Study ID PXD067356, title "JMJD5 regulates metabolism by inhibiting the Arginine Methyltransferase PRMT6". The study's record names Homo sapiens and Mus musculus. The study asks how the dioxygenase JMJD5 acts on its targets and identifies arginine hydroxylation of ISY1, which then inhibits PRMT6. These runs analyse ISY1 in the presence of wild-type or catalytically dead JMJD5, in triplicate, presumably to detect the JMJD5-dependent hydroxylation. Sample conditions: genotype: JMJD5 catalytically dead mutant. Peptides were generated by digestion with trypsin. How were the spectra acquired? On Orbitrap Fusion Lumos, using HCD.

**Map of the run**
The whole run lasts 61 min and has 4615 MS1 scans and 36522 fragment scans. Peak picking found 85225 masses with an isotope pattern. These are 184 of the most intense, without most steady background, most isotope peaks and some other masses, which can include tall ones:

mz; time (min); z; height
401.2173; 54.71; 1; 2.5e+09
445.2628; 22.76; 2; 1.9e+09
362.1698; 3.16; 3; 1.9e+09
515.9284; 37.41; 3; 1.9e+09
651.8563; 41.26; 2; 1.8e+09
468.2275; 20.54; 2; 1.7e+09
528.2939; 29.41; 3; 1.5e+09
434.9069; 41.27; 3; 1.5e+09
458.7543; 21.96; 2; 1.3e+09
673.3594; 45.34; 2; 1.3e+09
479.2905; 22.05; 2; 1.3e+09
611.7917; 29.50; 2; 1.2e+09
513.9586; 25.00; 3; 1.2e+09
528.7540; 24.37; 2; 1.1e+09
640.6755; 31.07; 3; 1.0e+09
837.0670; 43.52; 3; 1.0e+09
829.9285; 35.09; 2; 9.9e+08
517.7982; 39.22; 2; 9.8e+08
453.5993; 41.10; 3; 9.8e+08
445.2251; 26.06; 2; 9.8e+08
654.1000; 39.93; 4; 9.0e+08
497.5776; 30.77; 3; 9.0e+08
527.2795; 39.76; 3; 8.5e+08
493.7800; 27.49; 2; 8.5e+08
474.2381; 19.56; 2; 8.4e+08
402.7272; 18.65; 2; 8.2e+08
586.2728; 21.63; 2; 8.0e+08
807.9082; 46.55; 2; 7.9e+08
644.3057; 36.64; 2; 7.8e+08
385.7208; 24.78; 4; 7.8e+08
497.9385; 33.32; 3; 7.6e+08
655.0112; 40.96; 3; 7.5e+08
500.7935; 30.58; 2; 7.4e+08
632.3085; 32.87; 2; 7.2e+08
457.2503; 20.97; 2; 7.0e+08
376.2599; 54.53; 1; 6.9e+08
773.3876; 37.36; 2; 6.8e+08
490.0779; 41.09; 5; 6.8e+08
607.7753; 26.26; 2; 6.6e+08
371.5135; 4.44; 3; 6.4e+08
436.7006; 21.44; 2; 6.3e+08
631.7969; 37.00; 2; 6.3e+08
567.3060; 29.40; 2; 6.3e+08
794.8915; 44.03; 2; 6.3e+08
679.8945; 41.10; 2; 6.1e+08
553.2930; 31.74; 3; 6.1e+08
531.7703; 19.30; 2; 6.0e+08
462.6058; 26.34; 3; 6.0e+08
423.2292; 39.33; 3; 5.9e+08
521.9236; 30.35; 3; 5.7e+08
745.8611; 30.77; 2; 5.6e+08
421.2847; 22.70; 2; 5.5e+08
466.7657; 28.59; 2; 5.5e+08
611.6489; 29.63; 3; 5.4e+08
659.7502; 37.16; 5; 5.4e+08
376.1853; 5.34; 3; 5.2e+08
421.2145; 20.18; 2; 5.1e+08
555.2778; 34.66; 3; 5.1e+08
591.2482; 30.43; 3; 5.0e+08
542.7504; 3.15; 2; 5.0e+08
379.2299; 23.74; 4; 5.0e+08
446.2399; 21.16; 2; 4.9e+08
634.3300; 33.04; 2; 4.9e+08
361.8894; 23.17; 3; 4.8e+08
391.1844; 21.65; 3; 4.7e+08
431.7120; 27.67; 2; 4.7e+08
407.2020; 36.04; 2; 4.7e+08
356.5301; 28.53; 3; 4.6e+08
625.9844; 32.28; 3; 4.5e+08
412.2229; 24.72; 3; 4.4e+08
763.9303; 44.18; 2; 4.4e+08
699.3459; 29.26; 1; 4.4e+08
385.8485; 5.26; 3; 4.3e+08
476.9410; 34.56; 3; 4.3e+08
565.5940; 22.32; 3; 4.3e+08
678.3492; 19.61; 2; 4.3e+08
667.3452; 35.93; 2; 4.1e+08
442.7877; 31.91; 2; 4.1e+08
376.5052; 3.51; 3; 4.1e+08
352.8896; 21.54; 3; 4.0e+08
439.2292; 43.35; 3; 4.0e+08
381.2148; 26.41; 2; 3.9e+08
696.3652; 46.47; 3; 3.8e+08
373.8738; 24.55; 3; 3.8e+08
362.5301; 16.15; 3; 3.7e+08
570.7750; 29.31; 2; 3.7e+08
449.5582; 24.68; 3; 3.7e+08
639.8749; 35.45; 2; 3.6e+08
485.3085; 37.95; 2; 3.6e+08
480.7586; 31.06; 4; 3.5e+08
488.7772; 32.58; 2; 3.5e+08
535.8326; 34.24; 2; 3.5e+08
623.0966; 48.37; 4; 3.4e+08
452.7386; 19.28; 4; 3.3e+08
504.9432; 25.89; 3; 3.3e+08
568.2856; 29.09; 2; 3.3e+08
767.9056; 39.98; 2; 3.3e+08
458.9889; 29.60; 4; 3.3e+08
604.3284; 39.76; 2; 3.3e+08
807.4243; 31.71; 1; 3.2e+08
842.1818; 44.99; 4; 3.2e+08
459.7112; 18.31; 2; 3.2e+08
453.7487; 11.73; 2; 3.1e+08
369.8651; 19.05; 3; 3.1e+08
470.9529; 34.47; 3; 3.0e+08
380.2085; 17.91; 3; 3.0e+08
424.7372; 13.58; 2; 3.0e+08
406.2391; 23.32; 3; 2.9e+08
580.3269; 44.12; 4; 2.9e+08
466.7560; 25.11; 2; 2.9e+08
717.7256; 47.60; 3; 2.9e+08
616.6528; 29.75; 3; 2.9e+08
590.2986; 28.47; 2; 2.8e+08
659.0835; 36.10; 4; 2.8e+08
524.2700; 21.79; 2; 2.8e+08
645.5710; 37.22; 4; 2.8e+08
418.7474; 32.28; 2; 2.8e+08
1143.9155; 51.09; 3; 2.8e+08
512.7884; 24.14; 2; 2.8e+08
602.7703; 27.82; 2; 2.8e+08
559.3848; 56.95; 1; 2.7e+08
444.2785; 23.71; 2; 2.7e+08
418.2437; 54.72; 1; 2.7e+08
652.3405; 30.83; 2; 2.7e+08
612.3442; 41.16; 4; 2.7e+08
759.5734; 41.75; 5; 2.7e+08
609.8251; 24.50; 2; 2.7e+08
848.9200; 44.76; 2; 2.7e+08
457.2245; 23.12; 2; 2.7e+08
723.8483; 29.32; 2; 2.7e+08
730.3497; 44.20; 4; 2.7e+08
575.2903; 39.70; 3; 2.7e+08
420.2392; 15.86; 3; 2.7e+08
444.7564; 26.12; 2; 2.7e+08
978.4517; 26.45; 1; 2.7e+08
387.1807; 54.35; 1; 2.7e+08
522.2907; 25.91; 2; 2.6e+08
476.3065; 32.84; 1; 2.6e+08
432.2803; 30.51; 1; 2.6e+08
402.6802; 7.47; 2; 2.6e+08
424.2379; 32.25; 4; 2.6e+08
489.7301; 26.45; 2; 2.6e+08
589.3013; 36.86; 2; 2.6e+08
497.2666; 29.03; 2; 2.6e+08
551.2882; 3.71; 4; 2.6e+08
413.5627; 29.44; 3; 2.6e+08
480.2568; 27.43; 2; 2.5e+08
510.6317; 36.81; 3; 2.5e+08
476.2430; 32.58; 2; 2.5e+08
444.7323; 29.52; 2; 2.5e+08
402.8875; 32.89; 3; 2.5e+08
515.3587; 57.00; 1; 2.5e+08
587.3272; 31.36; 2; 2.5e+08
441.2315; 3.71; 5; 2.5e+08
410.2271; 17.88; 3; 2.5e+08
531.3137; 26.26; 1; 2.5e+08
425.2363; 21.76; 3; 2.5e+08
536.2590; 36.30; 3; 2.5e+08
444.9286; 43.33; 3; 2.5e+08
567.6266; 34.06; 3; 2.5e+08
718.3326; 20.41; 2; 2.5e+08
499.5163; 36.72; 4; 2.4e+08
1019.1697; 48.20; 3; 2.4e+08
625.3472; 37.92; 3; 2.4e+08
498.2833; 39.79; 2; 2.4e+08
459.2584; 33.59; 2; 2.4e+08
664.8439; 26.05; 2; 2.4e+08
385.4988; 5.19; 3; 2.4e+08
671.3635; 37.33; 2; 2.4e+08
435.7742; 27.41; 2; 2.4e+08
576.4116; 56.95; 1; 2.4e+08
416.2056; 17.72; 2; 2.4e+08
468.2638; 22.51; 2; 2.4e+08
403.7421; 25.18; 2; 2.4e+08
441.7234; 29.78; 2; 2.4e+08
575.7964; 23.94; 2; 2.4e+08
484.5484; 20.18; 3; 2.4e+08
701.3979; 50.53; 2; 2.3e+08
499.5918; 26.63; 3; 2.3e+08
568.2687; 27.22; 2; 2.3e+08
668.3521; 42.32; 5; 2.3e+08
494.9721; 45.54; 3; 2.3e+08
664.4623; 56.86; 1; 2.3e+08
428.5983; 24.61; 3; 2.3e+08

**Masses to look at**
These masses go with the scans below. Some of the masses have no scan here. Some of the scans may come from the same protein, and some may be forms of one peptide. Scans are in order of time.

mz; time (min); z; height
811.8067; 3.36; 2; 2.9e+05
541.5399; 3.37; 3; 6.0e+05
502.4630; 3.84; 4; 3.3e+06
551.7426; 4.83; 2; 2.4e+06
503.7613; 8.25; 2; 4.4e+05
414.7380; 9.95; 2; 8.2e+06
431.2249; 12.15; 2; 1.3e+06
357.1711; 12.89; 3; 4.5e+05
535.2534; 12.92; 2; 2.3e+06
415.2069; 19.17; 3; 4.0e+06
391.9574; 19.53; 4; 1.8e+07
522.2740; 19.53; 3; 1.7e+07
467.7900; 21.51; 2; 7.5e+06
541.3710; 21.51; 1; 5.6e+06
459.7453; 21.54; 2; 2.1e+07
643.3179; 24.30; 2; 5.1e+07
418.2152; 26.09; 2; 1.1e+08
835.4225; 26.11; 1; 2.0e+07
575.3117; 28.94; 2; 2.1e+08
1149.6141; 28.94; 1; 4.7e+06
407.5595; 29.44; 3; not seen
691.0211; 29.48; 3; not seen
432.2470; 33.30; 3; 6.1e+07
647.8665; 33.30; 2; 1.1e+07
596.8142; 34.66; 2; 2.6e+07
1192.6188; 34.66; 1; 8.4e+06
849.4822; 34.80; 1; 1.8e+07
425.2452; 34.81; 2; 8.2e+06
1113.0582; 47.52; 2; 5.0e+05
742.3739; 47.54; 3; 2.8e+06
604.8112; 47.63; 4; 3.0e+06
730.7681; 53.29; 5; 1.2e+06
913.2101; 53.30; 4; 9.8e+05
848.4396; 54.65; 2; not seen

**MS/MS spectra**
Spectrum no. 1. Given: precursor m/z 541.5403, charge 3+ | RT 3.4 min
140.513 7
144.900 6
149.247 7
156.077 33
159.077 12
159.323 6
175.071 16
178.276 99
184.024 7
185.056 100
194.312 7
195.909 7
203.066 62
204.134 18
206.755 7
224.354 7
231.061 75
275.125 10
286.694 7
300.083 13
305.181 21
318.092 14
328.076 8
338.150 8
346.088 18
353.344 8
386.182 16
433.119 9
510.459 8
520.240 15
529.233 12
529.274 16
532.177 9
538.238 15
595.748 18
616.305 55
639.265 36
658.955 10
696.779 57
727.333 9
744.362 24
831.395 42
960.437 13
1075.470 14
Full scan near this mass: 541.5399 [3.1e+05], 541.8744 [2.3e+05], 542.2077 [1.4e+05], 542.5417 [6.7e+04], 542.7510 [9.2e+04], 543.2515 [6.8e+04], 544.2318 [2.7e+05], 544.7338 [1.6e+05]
Putative peptide: DDDSDDESQSSHTGK (very high, 99%)
Explained peaks: b2 = 231.061; a2 = 203.066; y13++ = 696.779; y6 = 616.305; y8 = 831.395; y12++ = 639.265; y7 = 744.362; y3 = 305.181; y11++ = 595.748; y2 = 204.134; b3 = 346.088; SS internal = 175.071; y5 = 529.274; y10++ = 538.238; y10 = 1075.470; a3 = 318.092; y9 = 960.437; TG internal = 159.077; y10-H2O++ = 529.233; b4 = 433.119; y7-NH3 = 727.333; b3-H2O = 328.076

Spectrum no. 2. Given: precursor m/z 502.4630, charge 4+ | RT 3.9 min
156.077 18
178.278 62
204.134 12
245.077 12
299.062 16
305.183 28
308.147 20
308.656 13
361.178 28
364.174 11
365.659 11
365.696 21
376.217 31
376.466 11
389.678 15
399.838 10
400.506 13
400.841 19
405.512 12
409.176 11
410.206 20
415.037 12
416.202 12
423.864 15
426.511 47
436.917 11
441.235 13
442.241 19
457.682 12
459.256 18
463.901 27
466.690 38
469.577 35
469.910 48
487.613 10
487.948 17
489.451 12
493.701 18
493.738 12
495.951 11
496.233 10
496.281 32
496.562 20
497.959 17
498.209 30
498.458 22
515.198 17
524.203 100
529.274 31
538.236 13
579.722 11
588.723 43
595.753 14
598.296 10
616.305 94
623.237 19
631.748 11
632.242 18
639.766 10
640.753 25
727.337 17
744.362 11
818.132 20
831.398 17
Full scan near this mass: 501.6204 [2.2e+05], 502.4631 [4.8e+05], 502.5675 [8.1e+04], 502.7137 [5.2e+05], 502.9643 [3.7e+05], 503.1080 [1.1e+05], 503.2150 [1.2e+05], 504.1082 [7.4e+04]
Compared with scan 1, the neutral mass is about 384.22 Da heavier. Recurring here: scan 1's y2, y3, y5, y6, y7, y8, y10++ and y11++.
Putative peptide: (+43.01)-GRKDDDSDDESQSSHTGK (moderate, 75%)
Explained peaks: b9++ = 524.203; y6 = 616.305; y12+++ = 426.511; b10++ = 588.723; b8++ = 466.690; y5 = 529.274; p-NH3++++ = 498.209; y3 = 305.183; p-NH3++++ isotope = 498.458; b5++ = 308.147; b11-H2O++ = 623.237; y4 = 442.241; b11++ = 632.242; y7-NH3 = 727.337; y8 = 831.398; b9-H2O++ = 515.198; p-H2O++++ = 497.959; y11++ = 595.753; y10++ = 538.236; y6++ = 308.656; y8++ = 416.202; b8-H2O++ = 457.682; y2 = 204.134; DE internal = 245.077; b10-H2O++ = 579.722; y7 = 744.362; b7++ = 409.176; b6++ = 365.659; y7-NH3++ = 364.174; y6-H2O = 598.296

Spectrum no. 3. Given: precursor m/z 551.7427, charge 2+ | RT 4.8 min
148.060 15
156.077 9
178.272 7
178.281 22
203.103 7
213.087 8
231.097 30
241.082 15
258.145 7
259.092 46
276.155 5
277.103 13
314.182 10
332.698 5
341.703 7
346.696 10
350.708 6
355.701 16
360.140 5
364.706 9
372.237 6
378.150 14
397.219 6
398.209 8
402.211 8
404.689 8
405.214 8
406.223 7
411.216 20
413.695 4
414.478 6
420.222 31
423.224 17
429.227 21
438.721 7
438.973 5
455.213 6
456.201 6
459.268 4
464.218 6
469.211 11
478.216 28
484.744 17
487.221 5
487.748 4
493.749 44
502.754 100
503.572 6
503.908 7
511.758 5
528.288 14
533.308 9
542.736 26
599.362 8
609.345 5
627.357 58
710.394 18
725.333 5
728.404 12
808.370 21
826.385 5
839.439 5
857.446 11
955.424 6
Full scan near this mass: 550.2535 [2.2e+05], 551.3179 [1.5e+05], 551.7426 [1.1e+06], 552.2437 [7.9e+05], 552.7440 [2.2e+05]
Putative peptide: SRKSS(+79.97)VTEE (high, 85%); else SRKS(+79.97)SVTEE (very low, 15%)
Explained peaks for the first candidate: p-H3PO4++ = 502.754; b6-H3PO4 = 627.357; y2-H2O = 259.092; TE internal = 231.097; b8++ = 478.216; p-H2O++ = 542.736; b7-H2O = 808.370; b8-H3PO4++ = 429.227; y1 = 148.060; b5-H3PO4 = 528.288; y3 = 378.150; y2 = 277.103; b7-H3PO4 = 728.404; b8-H3PO4 = 857.446; b8-H2O++ = 469.211; b6-H3PO4++ = 314.182; b7-H3PO4++ = 364.706; b7-H2O++ = 404.689; TE-H2O internal = 213.087; TE-CO internal = 203.103; b8 = 955.424; b3 = 372.237; y3-H2O = 360.140; b6 = 725.333; b7 = 826.385; b4 = 459.268; b7++ = 413.695

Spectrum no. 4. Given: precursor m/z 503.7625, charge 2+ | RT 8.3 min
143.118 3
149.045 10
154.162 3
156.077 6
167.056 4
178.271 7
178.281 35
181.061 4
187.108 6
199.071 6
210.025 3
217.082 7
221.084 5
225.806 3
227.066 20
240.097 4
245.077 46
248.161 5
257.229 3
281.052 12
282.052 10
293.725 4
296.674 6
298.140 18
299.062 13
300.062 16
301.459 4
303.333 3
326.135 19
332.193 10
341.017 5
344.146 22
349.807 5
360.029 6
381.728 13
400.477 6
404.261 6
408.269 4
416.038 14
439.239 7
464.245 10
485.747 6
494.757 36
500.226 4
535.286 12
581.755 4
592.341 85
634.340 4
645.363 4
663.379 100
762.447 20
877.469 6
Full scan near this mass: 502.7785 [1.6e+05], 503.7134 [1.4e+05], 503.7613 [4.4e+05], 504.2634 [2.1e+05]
Putative peptide: EDVASTTRK (very high, 99%)
Explained peaks: y6 = 663.379; y5 = 592.341; b2 = 245.077; p-H2O++ = 494.757; b3 = 344.146; y7 = 762.447; b2-H2O = 227.066; b3-H2O = 326.135; y7++ = 381.728; y6++ = 332.193; y8++ = 439.239; a2 = 217.082; y3 = 404.261; y8 = 877.469; y5++ = 296.674; y6-H2O = 645.363

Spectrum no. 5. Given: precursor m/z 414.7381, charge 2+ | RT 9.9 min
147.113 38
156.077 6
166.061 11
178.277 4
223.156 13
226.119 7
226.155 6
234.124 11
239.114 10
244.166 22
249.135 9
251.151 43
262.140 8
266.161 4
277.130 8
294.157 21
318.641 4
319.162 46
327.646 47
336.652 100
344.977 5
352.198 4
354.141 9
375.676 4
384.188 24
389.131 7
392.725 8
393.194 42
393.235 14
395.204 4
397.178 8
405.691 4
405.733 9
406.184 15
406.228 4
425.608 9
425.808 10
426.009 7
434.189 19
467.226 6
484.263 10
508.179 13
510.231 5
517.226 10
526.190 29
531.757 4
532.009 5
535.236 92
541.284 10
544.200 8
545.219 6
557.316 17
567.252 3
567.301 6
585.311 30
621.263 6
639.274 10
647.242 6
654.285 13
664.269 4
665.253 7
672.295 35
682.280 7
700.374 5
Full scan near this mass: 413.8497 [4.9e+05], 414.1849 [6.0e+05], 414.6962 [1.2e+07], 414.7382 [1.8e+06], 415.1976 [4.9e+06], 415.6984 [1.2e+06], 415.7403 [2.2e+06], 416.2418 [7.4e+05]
Putative peptide: unassigned

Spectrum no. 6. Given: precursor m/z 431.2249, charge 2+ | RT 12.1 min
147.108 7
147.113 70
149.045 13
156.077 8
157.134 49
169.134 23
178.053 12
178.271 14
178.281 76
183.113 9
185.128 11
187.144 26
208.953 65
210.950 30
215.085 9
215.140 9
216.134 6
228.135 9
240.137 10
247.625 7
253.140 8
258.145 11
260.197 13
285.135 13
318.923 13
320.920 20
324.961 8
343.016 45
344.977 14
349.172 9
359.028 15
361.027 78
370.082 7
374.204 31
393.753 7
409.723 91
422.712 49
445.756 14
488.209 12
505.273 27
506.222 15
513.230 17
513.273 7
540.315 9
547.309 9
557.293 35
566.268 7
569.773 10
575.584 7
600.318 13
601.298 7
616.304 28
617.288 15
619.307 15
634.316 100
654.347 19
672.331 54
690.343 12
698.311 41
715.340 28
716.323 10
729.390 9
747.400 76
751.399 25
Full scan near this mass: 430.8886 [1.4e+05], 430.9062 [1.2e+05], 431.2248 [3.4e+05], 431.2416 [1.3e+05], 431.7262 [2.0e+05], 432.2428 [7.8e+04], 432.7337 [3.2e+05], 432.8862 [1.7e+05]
Putative peptide: (+43.01)-ALERSDK (high, 85%)
Explained peaks: y5 = 634.316; y6 = 747.400; y1 = 147.113; p-NH3++ = 422.712; b6-NH3 = 698.311; y6++ = 374.204; y5-H2O = 616.304; b6 = 715.340; y4 = 505.273; y5-NH3 = 617.288; ERSD internal = 488.209; y6-H2O = 729.390; b2 = 228.135; y3 = 349.172; y4++ = 253.140; b4 = 513.273

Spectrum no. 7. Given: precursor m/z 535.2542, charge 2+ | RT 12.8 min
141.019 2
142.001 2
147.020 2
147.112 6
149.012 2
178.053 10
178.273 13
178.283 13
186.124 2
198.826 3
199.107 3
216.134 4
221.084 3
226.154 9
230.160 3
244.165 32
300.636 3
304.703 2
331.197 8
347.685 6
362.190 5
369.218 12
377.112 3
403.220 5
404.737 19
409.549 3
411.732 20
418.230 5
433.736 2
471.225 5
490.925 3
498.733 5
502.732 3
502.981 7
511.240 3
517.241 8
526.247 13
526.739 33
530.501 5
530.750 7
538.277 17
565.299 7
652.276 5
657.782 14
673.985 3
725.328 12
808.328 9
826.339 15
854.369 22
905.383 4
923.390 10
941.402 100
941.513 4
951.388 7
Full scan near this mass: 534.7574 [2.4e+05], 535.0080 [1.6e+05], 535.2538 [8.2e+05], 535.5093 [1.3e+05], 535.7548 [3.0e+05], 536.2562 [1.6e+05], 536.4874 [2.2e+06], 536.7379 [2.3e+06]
Putative peptide: KSEC(+57.02)FSSPK (very high, 99%)
Explained peaks: y8 = 941.402; p-NH3++ = 526.739; y2 = 244.165; y7 = 854.369; b7 = 826.339; p-H2O++ = 526.247; y6 = 725.328; b8 = 923.390; y2-H2O = 226.154; b7-H2O = 808.328; y3 = 331.197; y5 = 565.299; y1 = 147.112; b5 = 652.276; y4 = 418.230; b2 = 216.134; b8-H2O = 905.383; SEC(+57.02) internal = 377.112; b2-NH3 = 199.107

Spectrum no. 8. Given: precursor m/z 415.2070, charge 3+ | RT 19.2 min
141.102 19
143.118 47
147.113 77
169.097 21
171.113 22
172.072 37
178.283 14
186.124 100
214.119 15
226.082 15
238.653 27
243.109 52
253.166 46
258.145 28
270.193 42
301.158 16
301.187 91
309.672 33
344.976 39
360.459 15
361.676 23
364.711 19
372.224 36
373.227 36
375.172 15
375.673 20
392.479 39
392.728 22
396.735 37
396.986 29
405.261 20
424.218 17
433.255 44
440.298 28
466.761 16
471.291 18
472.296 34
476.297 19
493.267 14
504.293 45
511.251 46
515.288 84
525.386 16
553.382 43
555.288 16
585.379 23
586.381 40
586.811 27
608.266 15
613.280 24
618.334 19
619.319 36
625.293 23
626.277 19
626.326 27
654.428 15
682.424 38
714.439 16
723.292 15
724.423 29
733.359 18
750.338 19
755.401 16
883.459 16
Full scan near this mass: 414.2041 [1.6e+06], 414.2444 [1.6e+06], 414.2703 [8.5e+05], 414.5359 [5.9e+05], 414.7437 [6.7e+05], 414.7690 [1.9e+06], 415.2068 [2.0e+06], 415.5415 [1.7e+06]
Putative peptide: LRYANN(+0.98)SNYK (moderate, 75%); else LRYAN(+0.98)NSNYK (very low, 25%)
Explained peaks for the first candidate: y1 = 147.113; b2-NH3 = 253.166; y4 = 511.251; b4 = 504.293; b3 = 433.255; b2 = 270.193; b5++ = 309.672; a3 = 405.261; b5 = 618.334; y5 = 626.277; a4 = 476.297; b6 = 733.359; y3 = 424.218; b5-NH3++ = 301.158; y5-H2O = 608.266; y6-NH3 = 723.292

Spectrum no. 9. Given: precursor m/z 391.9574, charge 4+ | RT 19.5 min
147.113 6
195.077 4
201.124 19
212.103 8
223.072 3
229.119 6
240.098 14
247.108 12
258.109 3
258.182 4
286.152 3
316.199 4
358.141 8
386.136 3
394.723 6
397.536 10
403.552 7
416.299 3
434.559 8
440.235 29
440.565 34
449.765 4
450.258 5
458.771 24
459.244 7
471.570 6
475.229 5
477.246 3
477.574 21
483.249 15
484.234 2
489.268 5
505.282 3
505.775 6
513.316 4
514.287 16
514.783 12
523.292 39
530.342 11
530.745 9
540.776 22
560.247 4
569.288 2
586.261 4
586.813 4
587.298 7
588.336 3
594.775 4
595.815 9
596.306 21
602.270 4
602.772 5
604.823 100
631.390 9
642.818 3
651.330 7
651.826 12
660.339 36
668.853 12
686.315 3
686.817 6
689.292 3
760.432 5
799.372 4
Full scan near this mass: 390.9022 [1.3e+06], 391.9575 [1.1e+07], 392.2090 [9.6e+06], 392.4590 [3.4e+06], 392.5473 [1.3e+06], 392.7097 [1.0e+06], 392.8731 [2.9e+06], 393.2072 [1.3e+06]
Putative peptide: VEQYERETNRLK (very high, 99%)
Explained peaks: y9++ = 604.823; y8++ = 523.292; y10-NH3++ = 660.339; y7++ = 458.771; y9-NH3++ = 596.306; a2 = 201.124; y8-H2O++ = 514.287; EQ-H2O internal = 240.098; y8-NH3++ = 514.783; y10++ = 668.853; y4 = 530.342; y9-H2O++ = 595.815; y5 = 631.390; y9+++ = 403.552; b2 = 229.119; y1 = 147.113; y7-NH3++ = 450.258; y6 = 760.432; y7-H2O++ = 449.765; y5++ = 316.199; y4-NH3 = 513.316; y3 = 416.299; ER internal = 286.152; EQ internal = 258.109

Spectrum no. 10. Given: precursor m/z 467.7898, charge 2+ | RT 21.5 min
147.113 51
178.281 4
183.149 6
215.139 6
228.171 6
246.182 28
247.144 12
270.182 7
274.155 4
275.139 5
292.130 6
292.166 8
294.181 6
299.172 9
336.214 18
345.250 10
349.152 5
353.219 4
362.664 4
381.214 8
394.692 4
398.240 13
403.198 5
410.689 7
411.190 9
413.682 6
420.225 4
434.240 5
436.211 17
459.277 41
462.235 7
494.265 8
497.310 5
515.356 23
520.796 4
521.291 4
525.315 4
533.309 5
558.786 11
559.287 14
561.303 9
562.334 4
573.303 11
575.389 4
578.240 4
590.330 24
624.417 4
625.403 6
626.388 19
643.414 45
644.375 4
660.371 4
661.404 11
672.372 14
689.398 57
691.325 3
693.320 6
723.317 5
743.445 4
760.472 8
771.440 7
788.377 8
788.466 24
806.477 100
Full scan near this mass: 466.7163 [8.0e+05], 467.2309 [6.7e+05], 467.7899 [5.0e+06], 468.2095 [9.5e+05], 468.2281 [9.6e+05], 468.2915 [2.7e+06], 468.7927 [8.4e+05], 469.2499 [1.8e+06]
Putative peptide: KYQGLVVK (very high, 99%)
Explained peaks: y7 = 806.477; b6 = 689.398; y1 = 147.113; y6 = 643.414; p-NH3++ = 459.277; y2 = 246.182; b7 = 788.466; b5 = 590.330; y5 = 515.356; y6-NH3 = 626.388; b6-NH3 = 672.372; QGLV internal = 398.240; a6 = 661.404; b5-NH3 = 573.303; y3 = 345.250; QGL internal = 299.172; b2 = 292.166; a7 = 760.472; b7-NH3 = 771.440; YQGL internal = 462.235; GLV internal = 270.182; YQ internal = 292.130; y2-H2O = 228.171; b2-NH3 = 275.139; YQG internal = 349.152; b3-NH3 = 403.198; b2-H2O = 274.155; a5 = 562.334; b3 = 420.225

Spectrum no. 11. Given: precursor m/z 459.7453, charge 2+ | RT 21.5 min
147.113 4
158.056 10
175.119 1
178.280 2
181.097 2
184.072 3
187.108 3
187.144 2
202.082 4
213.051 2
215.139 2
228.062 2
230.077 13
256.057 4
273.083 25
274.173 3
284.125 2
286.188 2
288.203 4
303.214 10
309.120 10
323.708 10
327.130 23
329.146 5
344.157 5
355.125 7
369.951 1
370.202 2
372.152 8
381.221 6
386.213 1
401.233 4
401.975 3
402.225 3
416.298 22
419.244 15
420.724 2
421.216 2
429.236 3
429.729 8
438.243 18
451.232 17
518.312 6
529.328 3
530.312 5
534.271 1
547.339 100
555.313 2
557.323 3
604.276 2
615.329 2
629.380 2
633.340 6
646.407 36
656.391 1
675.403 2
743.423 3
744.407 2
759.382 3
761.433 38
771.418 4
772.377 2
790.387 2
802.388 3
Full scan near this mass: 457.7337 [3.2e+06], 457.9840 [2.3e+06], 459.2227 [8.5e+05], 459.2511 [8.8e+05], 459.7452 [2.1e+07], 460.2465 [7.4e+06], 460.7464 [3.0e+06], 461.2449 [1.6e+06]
Putative peptide: (+43.01)-NDVMIRK (high, 85%)
Explained peaks: y4 = 547.339; y6 = 761.433; y5 = 646.407; b2 = 273.083; y3 = 416.298; p-NH3++ = 451.232; b1 = 158.056; y2 = 303.214; y5++ = 323.708; b3 = 372.152; b3-NH3 = 355.125; y6++ = 381.221; y4-NH3 = 530.312; a3 = 344.157; b2-NH3 = 256.057; MIR internal = 401.233; y1 = 147.113; y6-H2O = 743.423; y4-H2O = 529.328; y4++ = 274.173; y6-NH3 = 744.407; y2-NH3 = 286.188; b6 = 772.377; y5-NH3 = 629.380

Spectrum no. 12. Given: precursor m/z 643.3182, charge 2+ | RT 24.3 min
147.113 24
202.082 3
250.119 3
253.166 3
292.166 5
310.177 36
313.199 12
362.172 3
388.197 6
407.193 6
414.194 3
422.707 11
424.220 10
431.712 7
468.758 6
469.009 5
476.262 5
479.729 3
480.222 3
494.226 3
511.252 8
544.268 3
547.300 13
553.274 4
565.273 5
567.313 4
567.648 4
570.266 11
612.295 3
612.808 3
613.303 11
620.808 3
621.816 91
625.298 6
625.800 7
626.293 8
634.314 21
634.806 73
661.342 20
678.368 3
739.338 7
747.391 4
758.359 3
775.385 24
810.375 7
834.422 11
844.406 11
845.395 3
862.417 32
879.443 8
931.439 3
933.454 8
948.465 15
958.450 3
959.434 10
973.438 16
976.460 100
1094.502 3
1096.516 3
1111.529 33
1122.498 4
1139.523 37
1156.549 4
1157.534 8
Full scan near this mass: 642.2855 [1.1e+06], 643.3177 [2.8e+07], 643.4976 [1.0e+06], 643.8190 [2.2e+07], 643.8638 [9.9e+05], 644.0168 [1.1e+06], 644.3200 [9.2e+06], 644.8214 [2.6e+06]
Putative peptide: (+43.01)-LRYANNSNYK (high, 90%)
Explained peaks: b8 = 976.460; p-NH3++ = 634.806; b9 = 1139.523; y2 = 310.177; y9-H2O = 1111.529; b7 = 862.417; y1 = 147.113; b6 = 775.385; p-H2O++ = 634.314; b5 = 661.342; y8 = 973.438; a8 = 948.465; b4 = 547.300; b2 = 313.199; a7 = 834.422; b7-H2O++ = 422.707; b9++ = 570.266; b7-H2O = 844.406; y3 = 424.220; b8-NH3 = 959.434; y4 = 511.252; y7 = 810.375; b7++ = 431.712; y6 = 739.338; b6++ = 388.197; y3-NH3 = 407.193; y5 = 625.298; y2-H2O = 292.166; b3 = 476.262; y9++ = 565.273; b9-NH3 = 1122.498; a6 = 747.391; b8-NH3++ = 480.222; b8-H2O = 958.450; y4-NH3 = 494.226; NS internal = 202.082; b7-NH3 = 845.395; b6-NH3 = 758.359; b8-H2O++ = 479.729

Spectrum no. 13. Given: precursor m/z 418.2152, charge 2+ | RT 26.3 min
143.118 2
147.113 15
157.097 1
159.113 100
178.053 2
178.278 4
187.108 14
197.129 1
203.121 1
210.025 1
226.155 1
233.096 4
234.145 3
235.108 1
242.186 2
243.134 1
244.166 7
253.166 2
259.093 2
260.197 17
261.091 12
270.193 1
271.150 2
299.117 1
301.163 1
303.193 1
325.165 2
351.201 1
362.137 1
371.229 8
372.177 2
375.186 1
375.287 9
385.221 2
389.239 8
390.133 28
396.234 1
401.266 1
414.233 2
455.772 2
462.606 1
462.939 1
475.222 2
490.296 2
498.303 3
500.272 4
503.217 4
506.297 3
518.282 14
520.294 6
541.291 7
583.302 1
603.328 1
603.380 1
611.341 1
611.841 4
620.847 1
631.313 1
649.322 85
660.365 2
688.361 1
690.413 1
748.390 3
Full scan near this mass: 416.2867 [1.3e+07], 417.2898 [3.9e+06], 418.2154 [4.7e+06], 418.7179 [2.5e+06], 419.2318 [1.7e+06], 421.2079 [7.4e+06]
Putative peptide: SVMEELK (very high, 99%)
Explained peaks: a2 = 159.113; y5 = 649.322; MEE internal = 390.133; y2 = 260.197; y1 = 147.113; y4 = 518.282; b2 = 187.108; ME internal = 261.091; y3 = 389.239; y3-H2O = 371.229; y4-H2O = 500.272; MEEL internal = 503.217; ME-CO internal = 233.096; y6 = 748.390; EE internal = 259.093; EEL internal = 372.177; y2-H2O = 242.186; y5++ = 325.165; y5-H2O = 631.313; EL internal = 243.134

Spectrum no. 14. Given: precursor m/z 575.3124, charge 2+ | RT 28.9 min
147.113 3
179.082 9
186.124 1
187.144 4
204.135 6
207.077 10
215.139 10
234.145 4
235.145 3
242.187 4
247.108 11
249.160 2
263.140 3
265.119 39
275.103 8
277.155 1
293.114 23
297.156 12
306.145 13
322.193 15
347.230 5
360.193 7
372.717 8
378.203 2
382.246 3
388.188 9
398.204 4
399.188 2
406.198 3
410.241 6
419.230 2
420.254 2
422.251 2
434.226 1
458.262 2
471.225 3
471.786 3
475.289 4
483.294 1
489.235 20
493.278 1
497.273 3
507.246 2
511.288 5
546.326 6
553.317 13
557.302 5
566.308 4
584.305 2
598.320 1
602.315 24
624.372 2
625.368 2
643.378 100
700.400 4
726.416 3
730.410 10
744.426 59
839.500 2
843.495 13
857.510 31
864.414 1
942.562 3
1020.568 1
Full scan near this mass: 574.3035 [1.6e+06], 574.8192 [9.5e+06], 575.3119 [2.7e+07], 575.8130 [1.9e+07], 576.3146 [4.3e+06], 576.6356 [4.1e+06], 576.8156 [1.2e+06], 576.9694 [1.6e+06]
Putative peptide: EYITPAQISK (very high, 99%)
Explained peaks: y6 = 643.378; y7 = 744.426; a2 = 265.119; y8 = 857.510; b2 = 293.114; b4-H2O = 489.235; y6++ = 322.193; PAQ internal = 297.156; IT internal = 215.139; b3-H2O = 388.188; y7++ = 372.717; b2-H2O = 275.103; PAQI internal = 410.241; y5 = 546.326; y3 = 347.230; y4 = 475.289; y2 = 234.145; IT-CO internal = 187.144; TPAQ internal = 398.204; p-H2O++ = 566.308; b3 = 406.198; PAQIS internal = 497.273; y7-H2O = 726.416; y1 = 147.113; y6-H2O = 625.368; b4 = 507.246; y8-H2O = 839.500; YI-CO internal = 249.160; a3 = 378.203; y8-H2O++ = 420.254; y4-NH3 = 458.262; YI internal = 277.155; y9 = 1020.568

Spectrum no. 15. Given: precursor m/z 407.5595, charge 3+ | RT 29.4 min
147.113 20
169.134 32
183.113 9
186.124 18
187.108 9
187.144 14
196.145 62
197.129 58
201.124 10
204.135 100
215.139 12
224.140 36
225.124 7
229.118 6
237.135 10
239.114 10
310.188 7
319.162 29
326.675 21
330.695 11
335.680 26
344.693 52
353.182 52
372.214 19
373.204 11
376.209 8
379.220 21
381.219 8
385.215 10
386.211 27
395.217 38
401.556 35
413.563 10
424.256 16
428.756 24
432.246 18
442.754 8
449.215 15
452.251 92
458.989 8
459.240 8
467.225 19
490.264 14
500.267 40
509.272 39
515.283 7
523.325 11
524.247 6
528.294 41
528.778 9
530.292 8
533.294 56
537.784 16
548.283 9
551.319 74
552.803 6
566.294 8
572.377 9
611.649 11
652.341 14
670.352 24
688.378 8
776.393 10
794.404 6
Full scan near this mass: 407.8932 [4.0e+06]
Putative peptide: QLE(-18.01)VVHTLDGK (high, 90%)
Explained peaks: y2 = 204.135; b4 = 452.251; b5 = 551.319; TL-H2O internal = 197.129; y5 = 533.294; b6++ = 344.693; b3 = 353.182; b9-H2O++ = 500.267; b9++ = 509.272; b7++ = 395.217; b2-H2O = 224.140; p-H2O+++ = 401.556; y3 = 319.162; b7-H2O++ = 386.211; y6++ = 335.680; y6 = 670.352; y6-H2O++ = 326.675; y1 = 147.113; HTLD internal = 467.225; y4 = 432.246; y2-H2O = 186.124; a4 = 424.256; b10++ = 537.784; y6-H2O = 652.341; TL-CO internal = 187.144; y9++ = 490.264; TL internal = 215.139; a5 = 523.325; HT internal = 239.114; LD-CO internal = 201.124; y7++ = 385.215; VH internal = 237.135; b10-H2O++ = 528.778; y2-NH3 = 187.108; b8-H2O++ = 442.754; b6 = 688.378; y7-H2O++ = 376.209; y5-H2O = 515.283; b2-NH3 = 225.124; LD internal = 229.118

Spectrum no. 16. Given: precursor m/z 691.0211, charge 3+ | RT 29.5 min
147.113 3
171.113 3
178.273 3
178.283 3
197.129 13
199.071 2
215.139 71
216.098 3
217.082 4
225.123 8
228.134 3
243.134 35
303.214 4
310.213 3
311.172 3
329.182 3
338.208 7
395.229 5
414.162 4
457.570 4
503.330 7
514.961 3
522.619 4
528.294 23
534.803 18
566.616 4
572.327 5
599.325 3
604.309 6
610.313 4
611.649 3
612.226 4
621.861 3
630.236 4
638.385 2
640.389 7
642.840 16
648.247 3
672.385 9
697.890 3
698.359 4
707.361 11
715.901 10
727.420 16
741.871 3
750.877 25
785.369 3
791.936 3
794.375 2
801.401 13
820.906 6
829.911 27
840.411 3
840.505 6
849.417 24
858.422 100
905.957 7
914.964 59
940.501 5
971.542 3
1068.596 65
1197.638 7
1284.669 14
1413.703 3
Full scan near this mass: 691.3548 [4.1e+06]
Putative peptide: EIIGGTSESEPMLSHTVRK (very high, 99%)
Explained peaks: y16++ = 858.422; a2 = 215.139; y9 = 1068.596; y17++ = 914.964; b2 = 243.134; y15++ = 829.911; y13++ = 750.877; y16-H2O++ = 849.417; y9++ = 534.803; y11++ = 642.840; y6 = 727.420; y11 = 1284.669; y14++ = 801.401; y12++ = 707.361; b2-H2O = 225.123; y5 = 640.389; y4 = 503.330; b3-H2O = 338.208; y17-H2O++ = 905.957; y10 = 1197.638; y7 = 840.505; y15-H2O++ = 820.906; b4-H2O = 395.229; y17+++ = 610.313; y12-H2O++ = 698.359; y2 = 303.214; SE internal = 217.082; y13-H2O++ = 741.871; y8 = 971.542; IG internal = 171.113; IGGT internal = 329.182; y10++ = 599.325; IGG internal = 228.134; GGT internal = 216.098; y1 = 147.113; y12 = 1413.703; SE-H2O internal = 199.071

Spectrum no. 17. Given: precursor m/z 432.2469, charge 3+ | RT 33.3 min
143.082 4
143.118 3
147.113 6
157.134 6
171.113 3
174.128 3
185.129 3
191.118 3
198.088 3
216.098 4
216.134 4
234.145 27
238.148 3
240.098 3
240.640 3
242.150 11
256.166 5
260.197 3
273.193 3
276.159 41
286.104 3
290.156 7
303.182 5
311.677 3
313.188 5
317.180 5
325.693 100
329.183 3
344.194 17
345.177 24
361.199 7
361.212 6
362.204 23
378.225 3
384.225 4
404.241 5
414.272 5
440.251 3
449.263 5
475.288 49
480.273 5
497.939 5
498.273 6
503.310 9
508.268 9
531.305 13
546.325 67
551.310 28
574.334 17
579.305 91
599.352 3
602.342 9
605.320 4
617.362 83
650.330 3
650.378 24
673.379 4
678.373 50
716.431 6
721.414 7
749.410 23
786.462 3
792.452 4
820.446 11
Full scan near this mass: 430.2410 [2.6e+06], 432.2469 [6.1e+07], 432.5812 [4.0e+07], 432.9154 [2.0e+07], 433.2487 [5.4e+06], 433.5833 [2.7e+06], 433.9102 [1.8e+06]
Putative peptide: FGRFAVAALQSK (very high, 99%)
Explained peaks: b5 = 579.305; y6 = 617.362; y5 = 546.325; b6 = 678.373; y4 = 475.288; a5 = 551.310; y2 = 234.145; a6 = 650.378; y3-NH3 = 345.177; y3 = 362.204; b7 = 749.410; y11++ = 574.334; y3-H2O = 344.194; b10++ = 531.305; b8 = 820.446; LQ internal = 242.150; b4 = 508.268; b3 = 361.199; b5++ = 290.156; a7 = 721.414; y7 = 716.431; AL-CO internal = 157.134; y1 = 147.113; ALQ internal = 313.188; a4 = 480.273; AAL internal = 256.166; y2-H2O = 216.134; QS internal = 216.098; AA internal = 143.082; a8 = 792.452; AALQ internal = 384.225; y4++ = 238.148; AV-CO internal = 143.118; AL internal = 185.129; LQS internal = 329.183; QS-H2O internal = 198.088; y6-H2O = 599.352; AV internal = 171.113

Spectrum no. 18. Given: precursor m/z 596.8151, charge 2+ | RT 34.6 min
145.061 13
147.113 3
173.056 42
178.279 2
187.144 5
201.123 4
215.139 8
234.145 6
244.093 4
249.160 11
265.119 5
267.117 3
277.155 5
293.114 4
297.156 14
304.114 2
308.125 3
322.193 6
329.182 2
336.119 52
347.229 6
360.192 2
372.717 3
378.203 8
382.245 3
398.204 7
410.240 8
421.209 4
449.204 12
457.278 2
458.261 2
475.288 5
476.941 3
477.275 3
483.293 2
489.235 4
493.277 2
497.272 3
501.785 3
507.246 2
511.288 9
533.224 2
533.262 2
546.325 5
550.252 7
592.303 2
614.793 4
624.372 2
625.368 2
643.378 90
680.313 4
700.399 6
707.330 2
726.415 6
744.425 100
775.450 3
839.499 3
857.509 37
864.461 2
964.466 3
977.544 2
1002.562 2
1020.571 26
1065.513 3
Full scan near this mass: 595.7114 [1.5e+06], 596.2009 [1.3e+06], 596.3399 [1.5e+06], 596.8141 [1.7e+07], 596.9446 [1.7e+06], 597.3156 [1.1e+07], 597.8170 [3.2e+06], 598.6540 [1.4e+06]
Compared with scan 14, this peptide measures about 43.01 Da heavier. Shared peaks include that scan's y4, y5, y6, y6++, y7, y7++, y8 and y9. Moved by the same mass: scan 14's b2 to 336.119, b3 to 449.204, b4 to 550.252.
Putative peptide: (+43.01)-EYITPAQISK (high, 90%)
Explained peaks: y7 = 744.425; y6 = 643.378; b2 = 336.119; b1 = 173.056; y8 = 857.509; y9 = 1020.571; PAQ internal = 297.156; a1 = 145.061; b3 = 449.204; YI-CO internal = 249.160; YIT internal = 378.203; IT internal = 215.139; PAQI internal = 410.240; b4 = 550.252; TPAQ internal = 398.204; y2 = 234.145; y6++ = 322.193; y7-H2O = 726.415; y3 = 347.229; y4 = 475.288; IT-CO internal = 187.144; y5 = 546.325; YI internal = 277.155; a3 = 421.209; IS internal = 201.123; a2 = 308.125; PAQIS internal = 497.272; y7++ = 372.717; y9-H2O++ = 501.785; y1 = 147.113; y8-H2O = 839.499; y6-H2O = 625.368; YIT-H2O internal = 360.192; y4-NH3 = 458.261; QIS internal = 329.182; y9-H2O = 1002.562; y4-H2O = 457.278

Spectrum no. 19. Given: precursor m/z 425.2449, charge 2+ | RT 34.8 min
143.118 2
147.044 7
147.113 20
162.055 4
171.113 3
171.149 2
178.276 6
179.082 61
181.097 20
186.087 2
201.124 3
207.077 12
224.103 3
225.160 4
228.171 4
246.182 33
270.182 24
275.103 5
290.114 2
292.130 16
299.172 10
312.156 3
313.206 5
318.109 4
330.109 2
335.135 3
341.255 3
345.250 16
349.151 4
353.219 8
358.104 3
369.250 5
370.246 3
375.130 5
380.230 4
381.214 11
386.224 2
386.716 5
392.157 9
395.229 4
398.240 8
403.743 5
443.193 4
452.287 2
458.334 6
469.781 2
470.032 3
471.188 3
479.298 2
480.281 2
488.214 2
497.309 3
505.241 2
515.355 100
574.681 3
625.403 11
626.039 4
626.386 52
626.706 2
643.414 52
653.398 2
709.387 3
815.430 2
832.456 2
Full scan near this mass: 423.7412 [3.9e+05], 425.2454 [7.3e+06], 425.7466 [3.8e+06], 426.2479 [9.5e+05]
Against scan 10, this peptide measures about 85.09 Da lighter. The peaks in common include scan 10's y1, y2, y3, y5 and y6. Moved by the same mass: that scan's b2 to 207.077 (b1 here), b3 to 335.135 (b2 here), b5 to 505.241 (b4 here).
Putative peptide: (+43.01)-YQGLVVK (high, 85%)
Explained peaks: y5 = 515.355; a1 = 179.082; y6-NH3 = 626.386; y6 = 643.414; y2 = 246.182; GLV internal = 270.182; y1 = 147.113; y3 = 345.250; b1 = 207.077; QGL internal = 299.172; b3 = 392.157; QGLV internal = 398.240; y4 = 458.334; GLVV internal = 369.250; b3-NH3 = 375.130; y2-H2O = 228.171; b2-NH3 = 318.109; GL internal = 171.113; b2 = 335.135; QG internal = 186.087; b4-NH3 = 488.214; GL-CO internal = 143.118; b4 = 505.241

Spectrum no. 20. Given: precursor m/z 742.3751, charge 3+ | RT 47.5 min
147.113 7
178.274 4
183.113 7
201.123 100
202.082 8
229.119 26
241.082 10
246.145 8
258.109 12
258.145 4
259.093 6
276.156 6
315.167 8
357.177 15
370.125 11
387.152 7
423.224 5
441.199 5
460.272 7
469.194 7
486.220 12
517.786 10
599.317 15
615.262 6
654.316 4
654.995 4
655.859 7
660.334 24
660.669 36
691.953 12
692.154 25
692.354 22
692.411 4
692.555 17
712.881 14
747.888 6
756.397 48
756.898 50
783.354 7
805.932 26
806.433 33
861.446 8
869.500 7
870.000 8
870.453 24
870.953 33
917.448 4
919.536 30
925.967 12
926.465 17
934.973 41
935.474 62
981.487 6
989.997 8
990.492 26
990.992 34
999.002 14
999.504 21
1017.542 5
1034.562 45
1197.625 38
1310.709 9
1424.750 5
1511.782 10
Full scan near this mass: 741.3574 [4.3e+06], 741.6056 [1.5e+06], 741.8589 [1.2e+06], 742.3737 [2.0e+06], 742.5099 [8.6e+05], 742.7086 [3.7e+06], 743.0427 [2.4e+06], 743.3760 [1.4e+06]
Putative peptide: DLQEEVSNLYN(+0.98)NIRLFEK (very high, 99%)
Explained peaks: a2 = 201.123; y15++ isotope = 935.474; y12++ isotope = 756.898; y12++ = 756.397; y8 = 1034.562; y15++ = 934.973; y9 = 1197.625; y16-NH3++ isotope = 990.992; y13++ isotope = 806.433; y14++ isotope = 870.953; y7 = 919.536; y13++ = 805.932; b2 = 229.119; y16-NH3++ = 990.492; y14++ = 870.453; y16++ isotope = 999.504; y15-NH3++ = 926.465; b3 = 357.177; y9++ = 599.317; y16++ = 999.002; y11++ = 712.881; b4 = 486.220; y15-H2O++ = 925.967; QE internal = 258.109; y8++ = 517.786; EE-H2O internal = 241.082; y12 = 1511.782; y10 = 1310.709; y16-H2O++ = 989.997; SN internal = 202.082; y14-H2O++ = 861.446; SNL internal = 315.167; y10++ = 655.859; y1 = 147.113; QEE internal = 387.152; b4-NH3 = 469.194; y7++ = 460.272; b7-H2O = 783.354; y2 = 276.156; b5 = 615.262; y12-NH3++ = 747.888; EE internal = 259.093; y11 = 1424.750; y8-NH3 = 1017.542; y3 = 423.224; y5 = 692.411; y2-H2O = 258.145

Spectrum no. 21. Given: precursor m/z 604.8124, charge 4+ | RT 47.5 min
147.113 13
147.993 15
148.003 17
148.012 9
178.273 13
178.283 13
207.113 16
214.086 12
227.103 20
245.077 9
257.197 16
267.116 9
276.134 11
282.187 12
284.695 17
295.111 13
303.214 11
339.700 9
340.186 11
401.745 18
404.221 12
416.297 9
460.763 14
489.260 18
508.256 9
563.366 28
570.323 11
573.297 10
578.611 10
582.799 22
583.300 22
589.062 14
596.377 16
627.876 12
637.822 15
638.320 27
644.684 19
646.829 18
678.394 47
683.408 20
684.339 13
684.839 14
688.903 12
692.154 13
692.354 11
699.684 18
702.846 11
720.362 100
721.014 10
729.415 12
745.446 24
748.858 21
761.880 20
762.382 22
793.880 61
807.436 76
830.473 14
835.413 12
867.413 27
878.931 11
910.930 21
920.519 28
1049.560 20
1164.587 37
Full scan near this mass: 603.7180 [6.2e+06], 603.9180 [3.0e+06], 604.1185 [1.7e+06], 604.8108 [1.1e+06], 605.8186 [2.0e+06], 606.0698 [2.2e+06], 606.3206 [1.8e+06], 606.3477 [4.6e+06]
Putative peptide: KKPEISFM(+15.99)FQDEIEDFLRK (very high, 99%)
Explained peaks: y11++ = 720.362; y6 = 807.436; y12++ = 793.880; y5 = 678.394; y9 = 1164.587; y4 = 563.366; y7 = 920.519; y13++ = 867.413; y10-NH3++ = 638.320; y9++ isotope = 583.300; y9++ = 582.799; y12-CH4SO++ isotope = 762.382; b12++ = 748.858; y14++ = 910.930; b6 = 683.408; y12-CH4SO++ = 761.880; PE internal = 227.103; y8 = 1049.560; y10++ = 646.829; b8++ = 489.260; b5 = 596.377; b2 = 257.197; y10-H2O++ = 637.822; b7 = 830.473; b11++ isotope = 684.839; y7++ = 460.763; y1 = 147.113; b11++ = 684.339; FM(+15.99) internal = 295.111; y6++ = 404.221; y13-CH4SO++ = 835.413; y4++ = 282.187; FQ internal = 276.134; y14-CH4SO++ = 878.931; PEI internal = 340.186; y2 = 303.214; y13+++ = 578.611; y5++ = 339.700; y3 = 416.297; DE internal = 245.077; FM(+15.99)-CO internal = 267.116

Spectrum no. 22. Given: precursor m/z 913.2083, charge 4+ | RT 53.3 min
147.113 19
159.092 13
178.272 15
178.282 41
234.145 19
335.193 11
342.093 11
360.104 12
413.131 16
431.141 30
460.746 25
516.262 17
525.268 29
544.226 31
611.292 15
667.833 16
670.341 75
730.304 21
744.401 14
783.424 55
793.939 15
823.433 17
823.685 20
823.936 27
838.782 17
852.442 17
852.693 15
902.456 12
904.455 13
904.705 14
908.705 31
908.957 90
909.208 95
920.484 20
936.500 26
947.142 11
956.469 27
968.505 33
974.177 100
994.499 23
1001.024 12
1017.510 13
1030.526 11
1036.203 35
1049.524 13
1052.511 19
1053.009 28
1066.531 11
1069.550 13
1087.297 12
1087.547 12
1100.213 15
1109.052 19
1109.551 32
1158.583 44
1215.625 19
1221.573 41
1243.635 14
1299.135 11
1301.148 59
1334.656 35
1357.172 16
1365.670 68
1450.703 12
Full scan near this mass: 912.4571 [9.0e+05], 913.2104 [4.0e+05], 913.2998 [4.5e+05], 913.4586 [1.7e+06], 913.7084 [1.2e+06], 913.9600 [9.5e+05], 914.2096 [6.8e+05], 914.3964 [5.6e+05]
Putative peptide: EDDALWPPPDRVGRQELEIVIGDEHISFTTSK (very high, 99%)
Explained peaks: y26+++ = 974.177; p-NH3++++ isotope = 909.208; p-NH3++++ = 908.957; y6 = 670.341; b24++ = 1365.670; b23++ = 1301.148; y7 = 783.424; b20++ = 1158.583; y11 = 1221.573; y27+++ = 1036.203; y12 = 1334.656; b19++ isotope = 1109.551; b5 = 544.226; p-H2O++++ = 908.705; b4 = 431.141; y9++ = 525.268; b18++ isotope = 1053.009; b25+++ = 956.469; y29++++ 2nd isotope = 823.936; y8++ = 460.746; b6 = 730.304; y29++++ isotope = 823.685; y8 = 920.484; b19++ = 1109.052; b18++ = 1052.511; y1 = 147.113; y2 = 234.145; y29++++ = 823.433; y9-H2O++ = 516.262; y22+++ = 838.782; b4-H2O = 413.131; y12++ = 667.833; y11++ = 611.292; b22++ = 1243.635; y9 = 1049.524; b3 = 360.104; b3-H2O = 342.093; y3 = 335.193

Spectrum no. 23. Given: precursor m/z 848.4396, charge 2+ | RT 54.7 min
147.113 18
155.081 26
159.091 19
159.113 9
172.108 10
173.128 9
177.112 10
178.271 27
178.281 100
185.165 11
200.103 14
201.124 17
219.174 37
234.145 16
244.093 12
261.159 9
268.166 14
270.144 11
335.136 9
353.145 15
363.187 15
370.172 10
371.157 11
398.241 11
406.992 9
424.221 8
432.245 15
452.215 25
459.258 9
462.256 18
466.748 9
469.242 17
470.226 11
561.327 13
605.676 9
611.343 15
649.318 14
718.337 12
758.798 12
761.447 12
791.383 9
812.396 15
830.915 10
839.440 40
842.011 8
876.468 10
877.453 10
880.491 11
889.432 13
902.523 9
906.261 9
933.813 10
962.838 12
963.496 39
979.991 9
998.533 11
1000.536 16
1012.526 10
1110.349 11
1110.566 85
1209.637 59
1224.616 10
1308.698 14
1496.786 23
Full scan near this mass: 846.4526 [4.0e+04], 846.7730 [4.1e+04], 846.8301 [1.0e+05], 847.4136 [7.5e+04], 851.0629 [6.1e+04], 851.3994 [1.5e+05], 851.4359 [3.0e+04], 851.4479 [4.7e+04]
Putative peptide: QASTVVFSDTVVVSEK (very high, 99%)
Explained peaks: y10 = 1110.566; y11 = 1209.637; p-H2O++ = 839.440; y9 = 963.496; y14 = 1496.786; y4 = 462.256; y1 = 147.113; b5-H2O = 469.242; y3 = 363.187; y12 = 1308.698; b2 = 200.103; y5 = 561.327; y7 = 761.447; b5-NH3 = 470.226; b4-NH3 = 371.157; b4-H2O = 370.172; a2 = 172.108; y8 = 876.468

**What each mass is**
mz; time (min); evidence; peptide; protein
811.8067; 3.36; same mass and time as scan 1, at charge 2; DDDSDDESQSSHTGK; UFL1
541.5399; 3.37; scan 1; DDDSDDESQSSHTGK; UFL1
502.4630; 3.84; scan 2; (+43.01)-GRKDDDSDDESQSSHTGK (uncertain); UFL1, if the peptide is right
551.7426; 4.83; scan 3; SRKSS(+79.97)VTEE (site uncertain); UFL1
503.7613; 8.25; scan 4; EDVASTTRK; UFL1
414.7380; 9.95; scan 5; unknown; -
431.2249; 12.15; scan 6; (+43.01)-ALERSDK; OBI1
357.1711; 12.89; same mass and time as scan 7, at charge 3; KSEC(+57.02)FSSPK; OBI1
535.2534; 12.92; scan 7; KSEC(+57.02)FSSPK; OBI1
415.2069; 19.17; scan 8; LRYANN(+0.98)SNYK (site uncertain); MAGOH (or a close relative)
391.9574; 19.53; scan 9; VEQYERETNRLK; OBI1
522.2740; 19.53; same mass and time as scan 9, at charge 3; VEQYERETNRLK; OBI1
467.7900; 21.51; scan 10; KYQGLVVK; UFL1 (or a close relative)
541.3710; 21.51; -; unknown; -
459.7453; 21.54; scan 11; (+43.01)-NDVMIRK; MAGOH (or a close relative)
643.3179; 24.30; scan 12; (+43.01)-LRYANNSNYK; MAGOH (or a close relative)
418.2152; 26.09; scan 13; SVMEELK; MAGOH (or a close relative)
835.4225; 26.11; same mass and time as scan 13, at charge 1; SVMEELK; MAGOH (or a close relative)
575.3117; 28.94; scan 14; EYITPAQISK; UFL1
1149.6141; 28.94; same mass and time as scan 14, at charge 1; EYITPAQISK; UFL1
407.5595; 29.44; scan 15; QLE(-18.01)VVHTLDGK; UFL1
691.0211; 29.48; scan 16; EIIGGTSESEPMLSHTVRK; OBI1
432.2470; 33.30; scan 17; FGRFAVAALQSK; OBI1
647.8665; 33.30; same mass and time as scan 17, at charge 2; FGRFAVAALQSK; OBI1
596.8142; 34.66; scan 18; (+43.01)-EYITPAQISK; UFL1
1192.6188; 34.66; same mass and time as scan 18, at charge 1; (+43.01)-EYITPAQISK; UFL1
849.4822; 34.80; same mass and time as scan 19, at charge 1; (+43.01)-YQGLVVK; UFL1 (or a close relative)
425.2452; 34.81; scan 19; (+43.01)-YQGLVVK; UFL1 (or a close relative)
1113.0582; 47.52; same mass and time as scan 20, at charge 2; DLQEEVSNLYN(+0.98)NIRLFEK; UFL1
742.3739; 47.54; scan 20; DLQEEVSNLYN(+0.98)NIRLFEK; UFL1
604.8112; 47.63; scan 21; KKPEISFM(+15.99)FQDEIEDFLRK; UFL1
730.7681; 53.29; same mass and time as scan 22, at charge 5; EDDALWPPPDRVGRQELEIVIGDEHISFTTSK; MAGOH (or a close relative)
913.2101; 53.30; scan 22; EDDALWPPPDRVGRQELEIVIGDEHISFTTSK; MAGOH (or a close relative)
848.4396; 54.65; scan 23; QASTVVFSDTVVVSEK; UFL1

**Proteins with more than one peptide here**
- Scans 1, 3, 4, 10, 14, 15, 18, 19, 20, 21 and 23: 10 peptides of E3 UFM1-protein ligase 1 (UFL1, O94874). These scans cover residues 44-64, 352-367, 455-488, 539-556, 730-737, 762-770 and 786-794 of its 794 residues. 2 of the peptides could also come from a close relative. Scan 2 may belong here too.
- Scans 6, 7, 9, 16 and 17: 5 peptides of ORC ubiquitin ligase 1 (OBI1, Q5W0B1). These scans cover residues 67-85, 214-237, 239-245 and 455-463 of its 726 residues.
- Scans 8, 11, 12, 13 and 22: 4 peptides of Protein mago nashi homolog (MAGOH, P61326). These scans cover residues 32-48, 55-61 and 72-103 of its 146 residues. Each could also come from a close relative.